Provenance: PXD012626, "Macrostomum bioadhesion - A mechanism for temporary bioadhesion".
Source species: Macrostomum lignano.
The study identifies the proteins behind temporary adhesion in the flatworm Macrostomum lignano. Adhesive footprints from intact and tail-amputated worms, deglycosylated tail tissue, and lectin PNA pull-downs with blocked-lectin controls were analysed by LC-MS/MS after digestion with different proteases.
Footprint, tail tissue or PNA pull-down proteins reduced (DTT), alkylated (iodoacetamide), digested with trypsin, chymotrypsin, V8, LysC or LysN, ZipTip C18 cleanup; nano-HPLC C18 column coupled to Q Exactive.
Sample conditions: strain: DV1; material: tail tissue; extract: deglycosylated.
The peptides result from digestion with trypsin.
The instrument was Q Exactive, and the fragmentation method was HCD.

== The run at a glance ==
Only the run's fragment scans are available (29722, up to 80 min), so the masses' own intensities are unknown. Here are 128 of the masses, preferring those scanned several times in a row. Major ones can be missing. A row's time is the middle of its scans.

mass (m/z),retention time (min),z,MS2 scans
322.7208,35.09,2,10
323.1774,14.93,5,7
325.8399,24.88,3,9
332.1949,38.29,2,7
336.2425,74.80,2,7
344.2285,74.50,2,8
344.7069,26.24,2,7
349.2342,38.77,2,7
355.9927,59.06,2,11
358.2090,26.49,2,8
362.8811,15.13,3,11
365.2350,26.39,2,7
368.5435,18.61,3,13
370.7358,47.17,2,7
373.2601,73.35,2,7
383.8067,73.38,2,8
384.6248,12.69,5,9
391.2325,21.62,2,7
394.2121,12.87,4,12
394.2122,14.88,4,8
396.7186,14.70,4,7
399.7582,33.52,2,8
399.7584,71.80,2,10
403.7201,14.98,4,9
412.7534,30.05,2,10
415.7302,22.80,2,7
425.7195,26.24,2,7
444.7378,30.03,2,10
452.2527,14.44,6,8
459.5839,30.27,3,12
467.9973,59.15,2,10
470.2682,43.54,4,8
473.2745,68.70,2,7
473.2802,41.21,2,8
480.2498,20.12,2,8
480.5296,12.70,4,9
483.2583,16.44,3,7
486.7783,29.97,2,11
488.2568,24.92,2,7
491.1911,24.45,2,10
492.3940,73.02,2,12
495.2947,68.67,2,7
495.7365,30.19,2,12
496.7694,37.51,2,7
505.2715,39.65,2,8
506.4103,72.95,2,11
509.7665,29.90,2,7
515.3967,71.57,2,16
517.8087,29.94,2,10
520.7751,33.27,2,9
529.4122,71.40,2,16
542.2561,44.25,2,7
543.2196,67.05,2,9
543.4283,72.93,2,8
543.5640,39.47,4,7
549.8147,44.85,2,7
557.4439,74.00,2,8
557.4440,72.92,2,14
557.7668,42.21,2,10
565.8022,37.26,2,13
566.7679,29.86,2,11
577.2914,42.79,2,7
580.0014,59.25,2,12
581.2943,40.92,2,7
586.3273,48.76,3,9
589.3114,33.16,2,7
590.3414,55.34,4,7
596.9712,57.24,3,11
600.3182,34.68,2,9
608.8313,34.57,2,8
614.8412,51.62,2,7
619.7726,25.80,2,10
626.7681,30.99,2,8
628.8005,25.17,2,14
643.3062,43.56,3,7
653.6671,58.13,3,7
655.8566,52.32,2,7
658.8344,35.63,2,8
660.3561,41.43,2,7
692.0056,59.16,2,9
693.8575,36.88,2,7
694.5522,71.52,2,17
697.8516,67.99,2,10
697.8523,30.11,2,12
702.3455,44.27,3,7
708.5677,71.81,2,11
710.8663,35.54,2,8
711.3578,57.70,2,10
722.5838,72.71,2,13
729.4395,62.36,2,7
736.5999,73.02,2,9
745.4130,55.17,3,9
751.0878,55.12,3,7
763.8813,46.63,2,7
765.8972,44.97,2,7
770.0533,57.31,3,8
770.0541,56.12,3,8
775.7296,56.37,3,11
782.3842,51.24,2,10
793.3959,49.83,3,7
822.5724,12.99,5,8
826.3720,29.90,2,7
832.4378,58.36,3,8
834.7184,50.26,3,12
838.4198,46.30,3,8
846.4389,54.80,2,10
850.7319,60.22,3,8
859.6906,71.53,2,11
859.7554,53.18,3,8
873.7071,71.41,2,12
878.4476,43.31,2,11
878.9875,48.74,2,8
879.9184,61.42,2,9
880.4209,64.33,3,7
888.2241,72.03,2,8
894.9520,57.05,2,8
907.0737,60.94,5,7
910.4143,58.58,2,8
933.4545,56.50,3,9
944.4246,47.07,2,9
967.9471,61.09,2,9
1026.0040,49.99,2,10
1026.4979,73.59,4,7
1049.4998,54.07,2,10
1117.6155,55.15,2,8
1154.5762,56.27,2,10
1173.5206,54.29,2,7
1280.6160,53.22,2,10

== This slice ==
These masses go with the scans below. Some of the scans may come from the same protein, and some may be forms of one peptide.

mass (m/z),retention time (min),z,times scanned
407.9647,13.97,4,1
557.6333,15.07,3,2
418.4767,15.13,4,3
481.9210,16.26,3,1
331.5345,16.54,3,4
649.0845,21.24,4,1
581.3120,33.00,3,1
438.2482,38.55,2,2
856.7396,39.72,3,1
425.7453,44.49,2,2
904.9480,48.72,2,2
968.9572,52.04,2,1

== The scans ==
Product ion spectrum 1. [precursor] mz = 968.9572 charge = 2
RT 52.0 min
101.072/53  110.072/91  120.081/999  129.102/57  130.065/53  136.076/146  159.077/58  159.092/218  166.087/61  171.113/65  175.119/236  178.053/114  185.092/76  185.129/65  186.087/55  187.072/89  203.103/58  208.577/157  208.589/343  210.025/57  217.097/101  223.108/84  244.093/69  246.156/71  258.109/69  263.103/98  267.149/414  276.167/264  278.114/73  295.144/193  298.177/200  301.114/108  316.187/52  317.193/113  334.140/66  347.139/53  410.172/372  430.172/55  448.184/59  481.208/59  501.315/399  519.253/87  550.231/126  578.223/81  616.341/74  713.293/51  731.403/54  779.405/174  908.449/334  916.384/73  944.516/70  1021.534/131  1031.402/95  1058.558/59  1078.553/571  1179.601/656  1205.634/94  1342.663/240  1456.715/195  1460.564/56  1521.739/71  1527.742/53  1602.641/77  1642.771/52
Fragment annotation:
175.119: y(1)
246.156: y(2)
317.193: y(3)
501.315: y(5)
616.341: y(6)
779.405: y(7)
908.449: y(8)
1021.534: y(9)
1078.553: y(10)
1179.601: y(11)
1342.663: y(12)
1456.715: y(13)
1527.742: y(14)
1642.771: y(15)
295.144: b(2)
410.172: b(3)
481.208: b(4)
916.384: b(8)
578.223: b(5)-17
267.149: a(2)
159.077: TG internal
171.113: GI internal
185.129: AL internal
186.087: AN internal
187.072: DA internal
263.103: FD internal
278.114: NY internal
301.114: DAN internal
334.140: FDA internal
448.184: FDAN internal
120.081: imm(F)
136.076: imm(Y)
Matches:
1. FFDANYTGIEYDALAAR - 99%
Source protein: Microtubule-associated protein RP/EB family member 1 (BOX15_Mlig033627g2, A0A267GS60)

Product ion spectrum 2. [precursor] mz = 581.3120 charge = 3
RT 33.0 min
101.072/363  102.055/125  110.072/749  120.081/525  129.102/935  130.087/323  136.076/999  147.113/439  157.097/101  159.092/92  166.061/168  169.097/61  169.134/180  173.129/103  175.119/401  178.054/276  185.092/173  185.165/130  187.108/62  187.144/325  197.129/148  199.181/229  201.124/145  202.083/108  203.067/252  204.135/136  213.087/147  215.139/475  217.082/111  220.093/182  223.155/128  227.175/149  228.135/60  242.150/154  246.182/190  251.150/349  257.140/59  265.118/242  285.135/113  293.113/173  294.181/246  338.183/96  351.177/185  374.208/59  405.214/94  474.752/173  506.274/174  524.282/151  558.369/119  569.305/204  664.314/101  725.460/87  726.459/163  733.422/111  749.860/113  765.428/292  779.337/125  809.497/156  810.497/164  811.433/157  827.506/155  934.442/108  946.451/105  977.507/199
Fragment annotation:
147.113: y(1)
204.135: y(2)
569.305: y(5)
251.150: b(2)
338.183: b(3)
524.282: b(5)
765.428: b(7)
977.507: b(9)
129.102: y(1)-18
130.087: y(1)-17
187.108: y(2)-17
506.274: b(5)-18
374.208: b(7)-18(2+)
223.155: a(2)
101.072: imm(Q)
110.072: imm(H)
Matches:
1. IHSVSLQPDPVHLDGK - 99%
Source protein: ML domain-containing protein (A0A1I8JM66)

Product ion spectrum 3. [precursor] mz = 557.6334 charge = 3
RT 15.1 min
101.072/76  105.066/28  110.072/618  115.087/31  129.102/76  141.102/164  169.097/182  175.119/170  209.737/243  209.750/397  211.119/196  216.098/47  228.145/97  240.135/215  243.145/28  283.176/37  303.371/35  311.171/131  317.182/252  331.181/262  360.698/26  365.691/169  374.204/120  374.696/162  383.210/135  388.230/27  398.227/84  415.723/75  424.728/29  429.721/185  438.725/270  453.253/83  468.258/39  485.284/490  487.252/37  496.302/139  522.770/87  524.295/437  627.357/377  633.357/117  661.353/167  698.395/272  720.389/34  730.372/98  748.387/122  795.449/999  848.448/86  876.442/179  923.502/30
Fragment annotation:
175.119: y(1)
388.230: y(4)
485.284: y(5)
243.145: y(5)(2+)
627.357: y(7)
698.395: y(8)
795.449: y(9)
398.227: y(9)(2+)
923.502: y(10)
228.145: b(2)
453.253: b(5)
524.295: b(6)
661.353: b(7)
331.181: b(7)(2+)
748.387: b(8)
374.696: b(8)(2+)
876.442: b(9)
438.725: b(9)(2+)
487.252: b(10)(2+)
522.770: b(11)(2+)
468.258: y(5)-17
211.119: b(2)-17
730.372: b(8)-18
365.691: b(8)-18(2+)
429.721: b(9)-18(2+)
496.302: a(6)
633.357: a(7)
720.389: a(8)
848.448: a(9)
141.102: PA-28 internal
169.097: PA internal
216.098: SQ internal
240.135: PAA internal
311.171: PAAA internal
101.072: imm(Q)
110.072: imm(H)
Matches:
1. ARPAGAHSQPAAAPAAAR - 99%
Source protein: Microtubule-associated protein RP/EB family member 1 (BOX15_Mlig033627g2, A0A267GS60)

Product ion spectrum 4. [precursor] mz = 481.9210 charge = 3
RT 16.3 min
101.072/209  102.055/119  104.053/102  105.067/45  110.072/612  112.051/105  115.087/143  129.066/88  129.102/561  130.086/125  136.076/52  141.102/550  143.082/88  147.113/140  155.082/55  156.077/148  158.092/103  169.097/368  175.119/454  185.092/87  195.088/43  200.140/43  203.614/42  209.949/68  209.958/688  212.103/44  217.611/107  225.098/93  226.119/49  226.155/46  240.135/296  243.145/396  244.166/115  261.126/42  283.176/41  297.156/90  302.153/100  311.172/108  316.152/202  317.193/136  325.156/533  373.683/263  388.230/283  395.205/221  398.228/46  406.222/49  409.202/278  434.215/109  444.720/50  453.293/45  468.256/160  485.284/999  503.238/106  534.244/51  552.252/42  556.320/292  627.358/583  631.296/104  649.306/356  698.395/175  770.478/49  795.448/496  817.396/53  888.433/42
Against scan 3, this peptide measures about 227.14 Da lighter. Shared peaks include scan 3's y(1), y(4), y(5), y(5)(2+), y(7), y(8), y(9) and y(9)(2+). Shifted by that mass, divided by the ion's charge: scan 3's b(5) to 226.119 (b(3) here), b(6) to 297.156 (b(4) here), b(7) to 434.215 (b(5) here), b(7)(2+) to 217.611 (b(5)(2+) here), b(8)(2+) to 261.126 (b(6)(2+) here).
Fragment annotation:
175.119: y(1)
317.193: y(3)
388.230: y(4)
485.284: y(5)
243.145: y(5)(2+)
556.320: y(6)
627.358: y(7)
698.395: y(8)
795.448: y(9)
398.228: y(9)(2+)
169.097: b(2)
226.119: b(3)
297.156: b(4)
434.215: b(5)
217.611: b(5)(2+)
261.126: b(6)(2+)
649.306: b(7)
325.156: b(7)(2+)
373.683: b(8)(2+)
817.396: b(9)
409.202: b(9)(2+)
888.433: b(10)
444.720: b(10)(2+)
158.092: y(1)-17
468.256: y(5)-17
503.238: b(6)-18
631.296: b(7)-18
316.152: b(7)-18(2+)
141.102: a(2)
406.222: a(5)
115.087: AA-28 internal
129.066: AG internal
143.082: AA internal
225.098: HS internal
240.135: PAA internal
311.172: PAAA internal
101.072: imm(Q)
110.072: imm(H)
Matches:
1. PAGAHSQPAAAPAAAR - 99%
Source protein: Microtubule-associated protein RP/EB family member 1 (BOX15_Mlig033627g2, A0A267GS60)

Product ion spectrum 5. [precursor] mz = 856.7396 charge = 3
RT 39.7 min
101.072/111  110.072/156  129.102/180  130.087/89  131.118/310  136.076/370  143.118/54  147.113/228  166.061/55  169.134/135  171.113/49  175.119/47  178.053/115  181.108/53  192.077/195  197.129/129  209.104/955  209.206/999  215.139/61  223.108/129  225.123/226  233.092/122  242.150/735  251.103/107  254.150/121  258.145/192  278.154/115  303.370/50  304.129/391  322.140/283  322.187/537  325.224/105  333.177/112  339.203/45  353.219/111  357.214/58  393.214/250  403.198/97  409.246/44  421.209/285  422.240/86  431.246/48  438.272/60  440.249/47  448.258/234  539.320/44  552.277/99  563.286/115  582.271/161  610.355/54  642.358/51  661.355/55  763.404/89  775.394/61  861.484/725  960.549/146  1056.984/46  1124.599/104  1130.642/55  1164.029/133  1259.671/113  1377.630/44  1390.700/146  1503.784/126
Fragment annotation:
147.113: y(1)
278.154: y(2)
448.258: y(4)
563.286: y(5)
763.404: y(7)
1377.630: y(12)
1056.984: y(18)(2+)
1164.029: y(20)(2+)
242.150: b(2)
129.102: y(1)-18
130.087: y(1)-17
225.123: b(2)-17
101.072: imm(Q)
110.072: imm(H)
Matches:
1. IQVDDLNQQHNEDQQSIDGLMK - 90%
Source protein: Microtubule-associated protein RP/EB family member 1 (BOX15_Mlig033627g2, A0A267GS60)

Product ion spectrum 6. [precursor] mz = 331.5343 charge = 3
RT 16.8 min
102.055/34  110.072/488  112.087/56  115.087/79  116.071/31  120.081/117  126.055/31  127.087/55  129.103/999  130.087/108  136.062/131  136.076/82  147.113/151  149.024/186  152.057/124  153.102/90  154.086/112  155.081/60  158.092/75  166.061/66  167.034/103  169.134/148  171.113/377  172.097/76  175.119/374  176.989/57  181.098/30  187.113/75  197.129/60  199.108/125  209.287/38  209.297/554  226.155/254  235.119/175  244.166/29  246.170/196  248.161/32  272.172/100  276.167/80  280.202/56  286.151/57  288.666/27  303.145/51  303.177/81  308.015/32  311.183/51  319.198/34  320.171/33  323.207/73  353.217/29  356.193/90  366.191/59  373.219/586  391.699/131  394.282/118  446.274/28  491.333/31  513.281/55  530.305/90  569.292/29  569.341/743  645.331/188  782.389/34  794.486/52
Fragment annotation:
175.119: y(1)
276.167: y(2)
373.219: y(3)
187.113: y(3)(2+)
569.341: y(5)
794.486: y(7)
446.274: y(8)(2+)
199.108: b(2)
158.092: y(1)-17
356.193: y(3)-17
181.098: b(2)-18
171.113: a(2)
323.207: PPK internal
112.087: imm(R-17)
Matches:
1. TPPKPVPTR - 99%
Source protein: Microtubule-associated protein RP/EB family member 1 (BOX15_Mlig033627g2, A0A267GS60)

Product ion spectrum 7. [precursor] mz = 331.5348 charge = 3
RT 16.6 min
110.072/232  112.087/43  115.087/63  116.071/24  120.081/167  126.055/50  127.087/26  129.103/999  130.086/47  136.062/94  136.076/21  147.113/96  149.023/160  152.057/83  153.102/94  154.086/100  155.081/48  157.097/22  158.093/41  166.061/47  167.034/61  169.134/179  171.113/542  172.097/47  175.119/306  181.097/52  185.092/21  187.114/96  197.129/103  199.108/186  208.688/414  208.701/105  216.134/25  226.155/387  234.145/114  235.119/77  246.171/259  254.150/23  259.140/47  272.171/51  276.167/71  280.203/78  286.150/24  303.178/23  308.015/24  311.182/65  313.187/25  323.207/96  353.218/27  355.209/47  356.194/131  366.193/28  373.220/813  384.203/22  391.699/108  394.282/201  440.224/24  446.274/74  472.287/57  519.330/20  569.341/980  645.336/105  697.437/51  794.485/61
Same precursor as scan 6 and at about the same time. The peaks in common include that scan's b(2), y(1), y(2), y(3), y(3)(2+), y(5), y(7) and y(8)(2+).
Fragment annotation:
175.119: y(1)
276.167: y(2)
373.220: y(3)
187.114: y(3)(2+)
472.287: y(4)
569.341: y(5)
697.437: y(6)
794.485: y(7)
446.274: y(8)(2+)
199.108: b(2)
158.093: y(1)-17
259.140: y(2)-17
355.209: y(3)-18
356.194: y(3)-17
181.097: b(2)-18
171.113: a(2)
169.134: PV-28 internal
197.129: PV internal
226.155: PK internal
323.207: PPK internal
519.330: PPKPV internal
112.087: imm(R-17)
Matches:
1. TPPKPVPTR - 99%
Source protein: Microtubule-associated protein RP/EB family member 1 (BOX15_Mlig033627g2, A0A267GS60)

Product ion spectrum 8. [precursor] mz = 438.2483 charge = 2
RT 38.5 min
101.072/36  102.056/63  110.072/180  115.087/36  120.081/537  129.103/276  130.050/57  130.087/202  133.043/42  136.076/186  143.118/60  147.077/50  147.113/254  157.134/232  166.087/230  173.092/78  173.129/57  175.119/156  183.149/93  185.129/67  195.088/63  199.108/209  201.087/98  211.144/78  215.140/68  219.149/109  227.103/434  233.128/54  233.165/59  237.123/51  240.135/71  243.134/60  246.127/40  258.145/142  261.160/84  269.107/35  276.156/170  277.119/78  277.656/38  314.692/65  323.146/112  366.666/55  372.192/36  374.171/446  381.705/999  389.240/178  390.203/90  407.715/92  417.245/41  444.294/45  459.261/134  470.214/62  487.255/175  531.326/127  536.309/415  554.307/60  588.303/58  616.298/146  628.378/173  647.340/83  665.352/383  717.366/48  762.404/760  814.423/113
Fragment annotation:
147.113: y(1)
276.156: y(2)
389.240: y(3)
536.309: y(4)
665.352: y(5)
762.404: y(6)
381.705: y(6)(2+)
211.144: b(2)
487.255: b(4)
129.103: y(1)-18
130.087: y(1)-17
258.145: y(2)-18
647.340: y(5)-18
183.149: a(2)
459.261: a(4)
199.108: PE-28 internal
215.140: LE-28 internal
227.103: PE internal
233.165: FL-28 internal
243.134: LE internal
261.160: FL internal
277.119: EF internal
372.192: EFL-18 internal
374.171: PEF internal
390.203: EFL internal
616.298: PEFLE internal
102.056: imm(E)
120.081: imm(F)
Matches:
1. IPEFLEK - 99%
Source protein: ML domain-containing protein (A0A1I8JM66)

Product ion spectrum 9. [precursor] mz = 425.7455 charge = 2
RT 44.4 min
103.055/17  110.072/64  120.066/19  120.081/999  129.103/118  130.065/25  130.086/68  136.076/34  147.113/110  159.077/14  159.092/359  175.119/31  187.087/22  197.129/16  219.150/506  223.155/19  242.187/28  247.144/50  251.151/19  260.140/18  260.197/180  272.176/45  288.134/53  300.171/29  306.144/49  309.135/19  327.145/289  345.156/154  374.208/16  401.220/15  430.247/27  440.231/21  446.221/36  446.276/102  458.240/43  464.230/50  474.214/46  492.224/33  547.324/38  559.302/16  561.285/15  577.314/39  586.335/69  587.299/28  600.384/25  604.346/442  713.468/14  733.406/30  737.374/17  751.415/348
Fragment annotation:
147.113: y(1)
260.197: y(2)
446.276: y(3)
547.324: y(4)
604.346: y(5)
751.415: y(6)
247.144: b(2)
129.103: y(1)-18
130.086: y(1)-17
242.187: y(2)-18
586.335: y(5)-18
733.406: y(6)-18
219.150: a(2)
159.077: GT internal
260.140: TW-28 internal
272.176: WL-28 internal
288.134: TW internal
300.171: WL internal
306.144: FGT internal
327.145: GTW-18 internal
345.156: GTW internal
401.220: TWL internal
458.240: GTWL internal
492.224: FGTW internal
120.081: imm(F)
159.092: imm(W)
Matches:
1. VFGTWLK - 99%
Source protein: ML domain-containing protein (A0A1I8JM66)

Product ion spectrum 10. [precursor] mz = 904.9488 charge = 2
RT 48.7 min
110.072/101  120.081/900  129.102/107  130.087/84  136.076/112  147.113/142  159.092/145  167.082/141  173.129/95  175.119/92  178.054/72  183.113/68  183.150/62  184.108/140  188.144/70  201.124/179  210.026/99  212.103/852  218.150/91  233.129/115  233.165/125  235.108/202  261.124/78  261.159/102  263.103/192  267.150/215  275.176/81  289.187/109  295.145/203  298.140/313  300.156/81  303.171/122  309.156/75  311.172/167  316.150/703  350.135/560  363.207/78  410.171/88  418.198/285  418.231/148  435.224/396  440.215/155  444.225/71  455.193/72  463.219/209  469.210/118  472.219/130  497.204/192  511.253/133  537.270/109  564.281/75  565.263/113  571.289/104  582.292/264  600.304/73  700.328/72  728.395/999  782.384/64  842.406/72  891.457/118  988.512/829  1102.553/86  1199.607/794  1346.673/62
Fragment annotation:
147.113: y(1)
218.150: y(2)
289.187: y(3)
418.231: y(4)
728.395: y(7)
891.457: y(8)
988.512: y(9)
1102.553: y(10)
1199.607: y(11)
600.304: y(11)(2+)
1346.673: y(12)
201.124: b(2)
316.150: b(3)
463.219: b(4)
129.102: y(1)-18
130.087: y(1)-17
183.113: b(2)-18
298.140: b(3)-18
173.129: a(2)
435.224: a(4)
184.108: PN-28 internal
212.103: PN internal
233.129: PY-28 internal
235.108: DF-28 internal
261.124: PY internal
263.103: DF internal
267.150: FF-28 internal
295.145: FF internal
300.156: VEA internal
309.156: PNP internal
311.172: PNV internal
350.135: SDF internal
410.171: DFF internal
440.215: PNVE internal
472.219: PNPY internal
497.204: SDFF internal
511.253: PNVEA internal
571.289: PYPNV internal
582.292: PNVEAA internal
700.328: PYPNVE internal
120.081: imm(F)
136.076: imm(Y)
Matches:
1. LSDFFPNPYPNVEAAK - 99%
Source protein: Cytochrome c domain-containing protein (A0A1I8I9V3)

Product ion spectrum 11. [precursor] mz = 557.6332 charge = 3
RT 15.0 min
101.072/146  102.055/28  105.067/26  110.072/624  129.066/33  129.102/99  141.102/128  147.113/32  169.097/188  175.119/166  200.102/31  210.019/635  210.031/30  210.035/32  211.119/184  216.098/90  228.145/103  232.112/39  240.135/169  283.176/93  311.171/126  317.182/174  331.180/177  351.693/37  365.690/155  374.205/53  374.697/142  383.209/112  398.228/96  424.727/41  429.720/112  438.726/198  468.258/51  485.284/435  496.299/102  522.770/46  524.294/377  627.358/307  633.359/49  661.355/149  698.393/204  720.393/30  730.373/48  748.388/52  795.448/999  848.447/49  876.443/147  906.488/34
The same precursor as scan 3 and at about the same time. Shared peaks include that scan's b(9)(2+), b(11)(2+), y(1), y(5), y(7), y(8), y(9) and y(9)(2+).
Fragment annotation:
175.119: y(1)
485.284: y(5)
627.358: y(7)
698.393: y(8)
795.448: y(9)
398.228: y(9)(2+)
228.145: b(2)
524.294: b(6)
661.355: b(7)
331.180: b(7)(2+)
748.388: b(8)
374.697: b(8)(2+)
876.443: b(9)
438.726: b(9)(2+)
522.770: b(11)(2+)
468.258: y(5)-17
906.488: y(10)-17
211.119: b(2)-17
730.373: b(8)-18
365.690: b(8)-18(2+)
429.720: b(9)-18(2+)
496.299: a(6)
633.359: a(7)
720.393: a(8)
848.447: a(9)
129.066: AG internal
141.102: PA-28 internal
169.097: PA internal
200.102: AGA internal
216.098: SQ internal
240.135: PAA internal
311.171: PAAA internal
101.072: imm(Q)
110.072: imm(H)
Matches:
1. ARPAGAHSQPAAAPAAAR - 99%
Source protein: Microtubule-associated protein RP/EB family member 1 (BOX15_Mlig033627g2, A0A267GS60)

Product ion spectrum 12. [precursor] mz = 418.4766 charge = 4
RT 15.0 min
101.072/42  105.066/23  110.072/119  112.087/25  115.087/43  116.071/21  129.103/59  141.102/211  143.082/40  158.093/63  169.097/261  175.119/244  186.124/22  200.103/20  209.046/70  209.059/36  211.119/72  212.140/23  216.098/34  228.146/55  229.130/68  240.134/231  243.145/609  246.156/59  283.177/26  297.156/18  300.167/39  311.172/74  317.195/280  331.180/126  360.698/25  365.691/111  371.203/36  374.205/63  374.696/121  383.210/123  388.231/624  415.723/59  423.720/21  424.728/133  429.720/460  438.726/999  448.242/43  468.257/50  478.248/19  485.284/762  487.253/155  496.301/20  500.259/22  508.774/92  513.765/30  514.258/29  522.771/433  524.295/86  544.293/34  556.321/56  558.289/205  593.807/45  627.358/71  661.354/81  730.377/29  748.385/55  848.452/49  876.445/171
Same neutral mass as scan 11, at another charge and at about the same time. The peaks in common include scan 11's b(8), b(8)(2+), b(9), b(9)(2+), b(11)(2+), y(1), y(5) and y(7).
Fragment annotation:
175.119: y(1)
246.156: y(2)
317.195: y(3)
388.231: y(4)
485.284: y(5)
243.145: y(5)(2+)
556.321: y(6)
627.358: y(7)
228.146: b(2)
524.295: b(6)
661.354: b(7)
331.180: b(7)(2+)
748.385: b(8)
374.696: b(8)(2+)
876.445: b(9)
438.726: b(9)(2+)
487.253: b(10)(2+)
522.771: b(11)(2+)
558.289: b(12)(2+)
593.807: b(13)(2+)
158.093: y(1)-17
229.130: y(2)-17
300.167: y(3)-17
371.203: y(4)-17
468.257: y(5)-17
211.119: b(2)-17
730.377: b(8)-18
365.691: b(8)-18(2+)
429.720: b(9)-18(2+)
478.248: b(10)-18(2+)
513.765: b(11)-18(2+)
514.258: b(11)-17(2+)
496.301: a(6)
848.452: a(9)
115.087: AA-28 internal
141.102: PA-28 internal
143.082: AA internal
169.097: PA internal
200.103: AGA internal
216.098: SQ internal
240.134: PAA internal
297.156: QPA internal
311.172: PAAA internal
101.072: imm(Q)
110.072: imm(H)
112.087: imm(R-17)
Matches:
1. ARPAGAHSQPAAAPAAAR - 99%
Source protein: Microtubule-associated protein RP/EB family member 1 (BOX15_Mlig033627g2, A0A267GS60)

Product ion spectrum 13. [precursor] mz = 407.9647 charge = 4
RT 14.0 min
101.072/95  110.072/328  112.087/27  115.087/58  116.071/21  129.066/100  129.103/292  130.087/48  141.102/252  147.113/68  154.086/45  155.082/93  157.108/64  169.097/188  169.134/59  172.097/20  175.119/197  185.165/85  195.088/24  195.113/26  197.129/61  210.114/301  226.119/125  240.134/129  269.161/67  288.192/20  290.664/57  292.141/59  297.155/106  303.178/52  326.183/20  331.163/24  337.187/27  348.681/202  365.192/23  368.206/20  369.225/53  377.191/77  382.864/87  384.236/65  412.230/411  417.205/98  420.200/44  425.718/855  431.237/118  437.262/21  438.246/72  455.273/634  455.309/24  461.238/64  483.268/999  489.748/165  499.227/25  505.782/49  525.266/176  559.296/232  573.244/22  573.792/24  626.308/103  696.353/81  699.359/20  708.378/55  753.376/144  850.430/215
Fragment annotation:
175.119: y(1)
303.178: y(2)
431.237: y(3)
559.296: y(4)
696.353: y(5)
348.681: y(5)(2+)
753.376: y(6)
377.191: y(6)(2+)
850.430: y(7)
425.718: y(7)(2+)
461.238: y(8)(2+)
489.748: y(9)(2+)
525.266: y(10)(2+)
573.792: y(11)(2+)
382.864: y(11)(3+)
412.230: b(4)
483.268: b(5)
290.664: b(6)(2+)
326.183: b(7)(2+)
708.378: b(8)
157.108: y(1)-18
417.205: y(7)-17(2+)
384.236: a(4)
455.273: a(5)
129.066: GA internal
141.102: AP-28 internal
155.082: PG internal
169.097: AP internal
195.088: GH internal
226.119: GAP internal
240.134: APA internal
292.141: PGH internal
297.155: GAPA internal
420.200: PGHQ internal
101.072: imm(Q)
110.072: imm(H)
112.087: imm(R-17)
Matches:
1. RPTGAPAGAPGHQQQR - 99%
Source protein: Matrin-type domain-containing protein (BOX15_Mlig005015g1, A0A267GX38)

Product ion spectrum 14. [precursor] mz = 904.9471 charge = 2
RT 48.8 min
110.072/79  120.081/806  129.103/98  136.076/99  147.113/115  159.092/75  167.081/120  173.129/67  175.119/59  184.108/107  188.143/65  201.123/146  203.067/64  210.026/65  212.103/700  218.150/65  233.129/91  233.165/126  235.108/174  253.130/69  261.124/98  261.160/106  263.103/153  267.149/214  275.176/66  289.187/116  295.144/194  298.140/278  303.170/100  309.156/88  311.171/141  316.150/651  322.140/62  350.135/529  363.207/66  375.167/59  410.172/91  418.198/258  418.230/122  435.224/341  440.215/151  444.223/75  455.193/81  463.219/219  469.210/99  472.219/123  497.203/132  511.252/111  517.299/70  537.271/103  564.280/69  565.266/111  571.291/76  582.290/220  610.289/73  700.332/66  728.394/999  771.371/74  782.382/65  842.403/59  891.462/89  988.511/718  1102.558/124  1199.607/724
The same precursor as scan 10 and at about the same time. Shared peaks include scan 10's y(2), y(3), y(4), y(7), y(8), y(9), y(10) and y(11).
Fragment annotation:
147.113: y(1)
218.150: y(2)
289.187: y(3)
418.230: y(4)
517.299: y(5)
728.394: y(7)
891.462: y(8)
988.511: y(9)
1102.558: y(10)
1199.607: y(11)
201.123: b(2)
316.150: b(3)
463.219: b(4)
610.289: b(5)
129.103: y(1)-18
298.140: b(3)-18
173.129: a(2)
435.224: a(4)
582.290: a(5)
184.108: PN-28 internal
203.067: SD internal
212.103: PN internal
233.129: PY-28 internal
235.108: DF-28 internal
261.124: PY internal
263.103: DF internal
267.149: FF-28 internal
295.144: FF internal
309.156: PNP internal
311.171: PNV internal
350.135: SDF internal
375.167: NPY internal
410.172: DFF internal
440.215: PNVE internal
472.219: PNPY internal
497.203: SDFF internal
511.252: PNVEA internal
571.291: PYPNV internal
700.332: PYPNVE internal
120.081: imm(F)
136.076: imm(Y)
Matches:
1. LSDFFPNPYPNVEAAK - 99%
Source protein: Cytochrome c domain-containing protein (A0A1I8I9V3)

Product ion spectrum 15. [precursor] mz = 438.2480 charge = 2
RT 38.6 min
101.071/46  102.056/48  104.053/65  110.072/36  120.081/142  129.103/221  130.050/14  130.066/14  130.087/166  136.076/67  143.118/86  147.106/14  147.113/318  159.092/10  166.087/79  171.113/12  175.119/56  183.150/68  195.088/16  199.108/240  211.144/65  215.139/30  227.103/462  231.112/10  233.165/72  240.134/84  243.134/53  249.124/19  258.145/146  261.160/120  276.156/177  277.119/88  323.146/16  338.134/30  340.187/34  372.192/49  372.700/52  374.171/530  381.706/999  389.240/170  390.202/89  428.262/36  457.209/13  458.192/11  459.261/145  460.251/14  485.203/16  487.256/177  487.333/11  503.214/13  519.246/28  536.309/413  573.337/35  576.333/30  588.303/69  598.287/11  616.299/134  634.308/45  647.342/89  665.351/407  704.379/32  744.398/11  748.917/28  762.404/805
The same precursor as scan 8 and at about the same time. Shared peaks include that scan's b(4), y(1), y(2), y(3), y(4), y(5), y(6) and y(6)(2+).
Fragment annotation:
147.113: y(1)
276.156: y(2)
389.240: y(3)
536.309: y(4)
665.351: y(5)
762.404: y(6)
381.706: y(6)(2+)
211.144: b(2)
340.187: b(3)
487.256: b(4)
129.103: y(1)-18
130.087: y(1)-17
258.145: y(2)-18
647.342: y(5)-18
744.398: y(6)-18
372.700: y(6)-18(2+)
183.150: a(2)
459.261: a(4)
199.108: PE-28 internal
215.139: LE-28 internal
227.103: PE internal
233.165: FL-28 internal
243.134: LE internal
249.124: EF-28 internal
261.160: FL internal
277.119: EF internal
372.192: EFL-18 internal
374.171: PEF internal
390.202: EFL internal
519.246: EFLE internal
616.299: PEFLE internal
102.056: imm(E)
120.081: imm(F)
Matches:
1. IPEFLEK - 99%
Source protein: ML domain-containing protein (A0A1I8JM66)

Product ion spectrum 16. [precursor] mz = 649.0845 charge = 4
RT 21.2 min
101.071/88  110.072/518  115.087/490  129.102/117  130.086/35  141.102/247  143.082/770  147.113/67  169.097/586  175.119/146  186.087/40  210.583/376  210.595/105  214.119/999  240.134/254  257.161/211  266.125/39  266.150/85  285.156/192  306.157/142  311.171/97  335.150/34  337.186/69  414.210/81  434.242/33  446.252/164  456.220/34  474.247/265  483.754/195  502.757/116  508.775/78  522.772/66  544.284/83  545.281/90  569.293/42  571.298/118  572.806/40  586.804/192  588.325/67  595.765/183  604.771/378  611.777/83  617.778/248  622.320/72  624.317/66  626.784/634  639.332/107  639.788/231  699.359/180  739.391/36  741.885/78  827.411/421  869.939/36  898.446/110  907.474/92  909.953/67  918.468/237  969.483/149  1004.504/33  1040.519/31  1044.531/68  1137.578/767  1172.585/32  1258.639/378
Fragment annotation:
175.119: y(1)
545.281: y(4)
827.411: y(7)
414.210: y(7)(2+)
898.446: y(8)
969.483: y(9)
1040.519: y(10)
1137.578: y(11)
569.293: y(11)(2+)
869.939: y(17)(2+)
918.468: y(18)(2+)
143.082: b(2)
214.119: b(3)
285.156: b(4)
909.953: y(18)-17(2+)
115.087: a(2)
257.161: a(4)
141.102: AP-28 internal
169.097: AP internal
186.087: NA internal
240.134: AAP internal
266.125: HQ internal
266.150: PAP internal
306.157: PAH internal
311.171: AAAP internal
337.186: APAP internal
434.242: PPAPA internal
474.247: PAPAH internal
571.298: PAPAHP internal
101.071: imm(Q)
110.072: imm(H)
Matches:
1. AAAAPAPAHPPAPAHQPAAAPNANQQR - 90%
Source protein: Microtubule-associated protein RP/EB family member 1 (BOX15_Mlig033627g2, A0A267GS60)

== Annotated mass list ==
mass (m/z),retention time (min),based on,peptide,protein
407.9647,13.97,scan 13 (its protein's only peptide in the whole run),RPTGAPAGAPGHQQQR,Matrin-type domain-containing protein (A0A267GX38) (rests on one peptide)
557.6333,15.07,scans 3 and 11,ARPAGAHSQPAAAPAAAR,Microtubule-associated protein RP/EB family member 1 (A0A267GS60)
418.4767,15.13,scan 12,ARPAGAHSQPAAAPAAAR,Microtubule-associated protein RP/EB family member 1 (A0A267GS60)
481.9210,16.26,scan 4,PAGAHSQPAAAPAAAR,Microtubule-associated protein RP/EB family member 1 (A0A267GS60)
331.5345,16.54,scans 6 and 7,TPPKPVPTR,Microtubule-associated protein RP/EB family member 1 (A0A267GS60)
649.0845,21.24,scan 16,AAAAPAPAHPPAPAHQPAAAPNANQQR,Microtubule-associated protein RP/EB family member 1 (A0A267GS60)
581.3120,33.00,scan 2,IHSVSLQPDPVHLDGK,ML domain-containing protein (A0A1I8JM66)
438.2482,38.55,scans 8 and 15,IPEFLEK,ML domain-containing protein (A0A1I8JM66)
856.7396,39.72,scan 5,IQVDDLNQQHNEDQQSIDGLMK,Microtubule-associated protein RP/EB family member 1 (A0A267GS60)
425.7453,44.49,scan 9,VFGTWLK,ML domain-containing protein (A0A1I8JM66)
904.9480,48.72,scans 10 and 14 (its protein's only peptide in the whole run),LSDFFPNPYPNVEAAK,Cytochrome c domain-containing protein (A0A1I8I9V3) (rests on one peptide)
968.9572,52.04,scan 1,FFDANYTGIEYDALAAR,Microtubule-associated protein RP/EB family member 1 (A0A267GS60)

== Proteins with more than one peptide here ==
- Scans 1, 3, 4, 5, 6, 7, 11, 12 and 16: 6 peptides of Microtubule-associated protein RP/EB family member 1 (BOX15_Mlig033627g2, A0A267GS60). These scans cover residues 117-133, 144-161, 190-225 and 235-256 of its 315 residues.
- Scans 2, 8, 9 and 15: 3 peptides of ML domain-containing protein (A0A1I8JM66). These scans cover residues 1988-2003, 2032-2038 and 2097-2103 of its 2574 residues.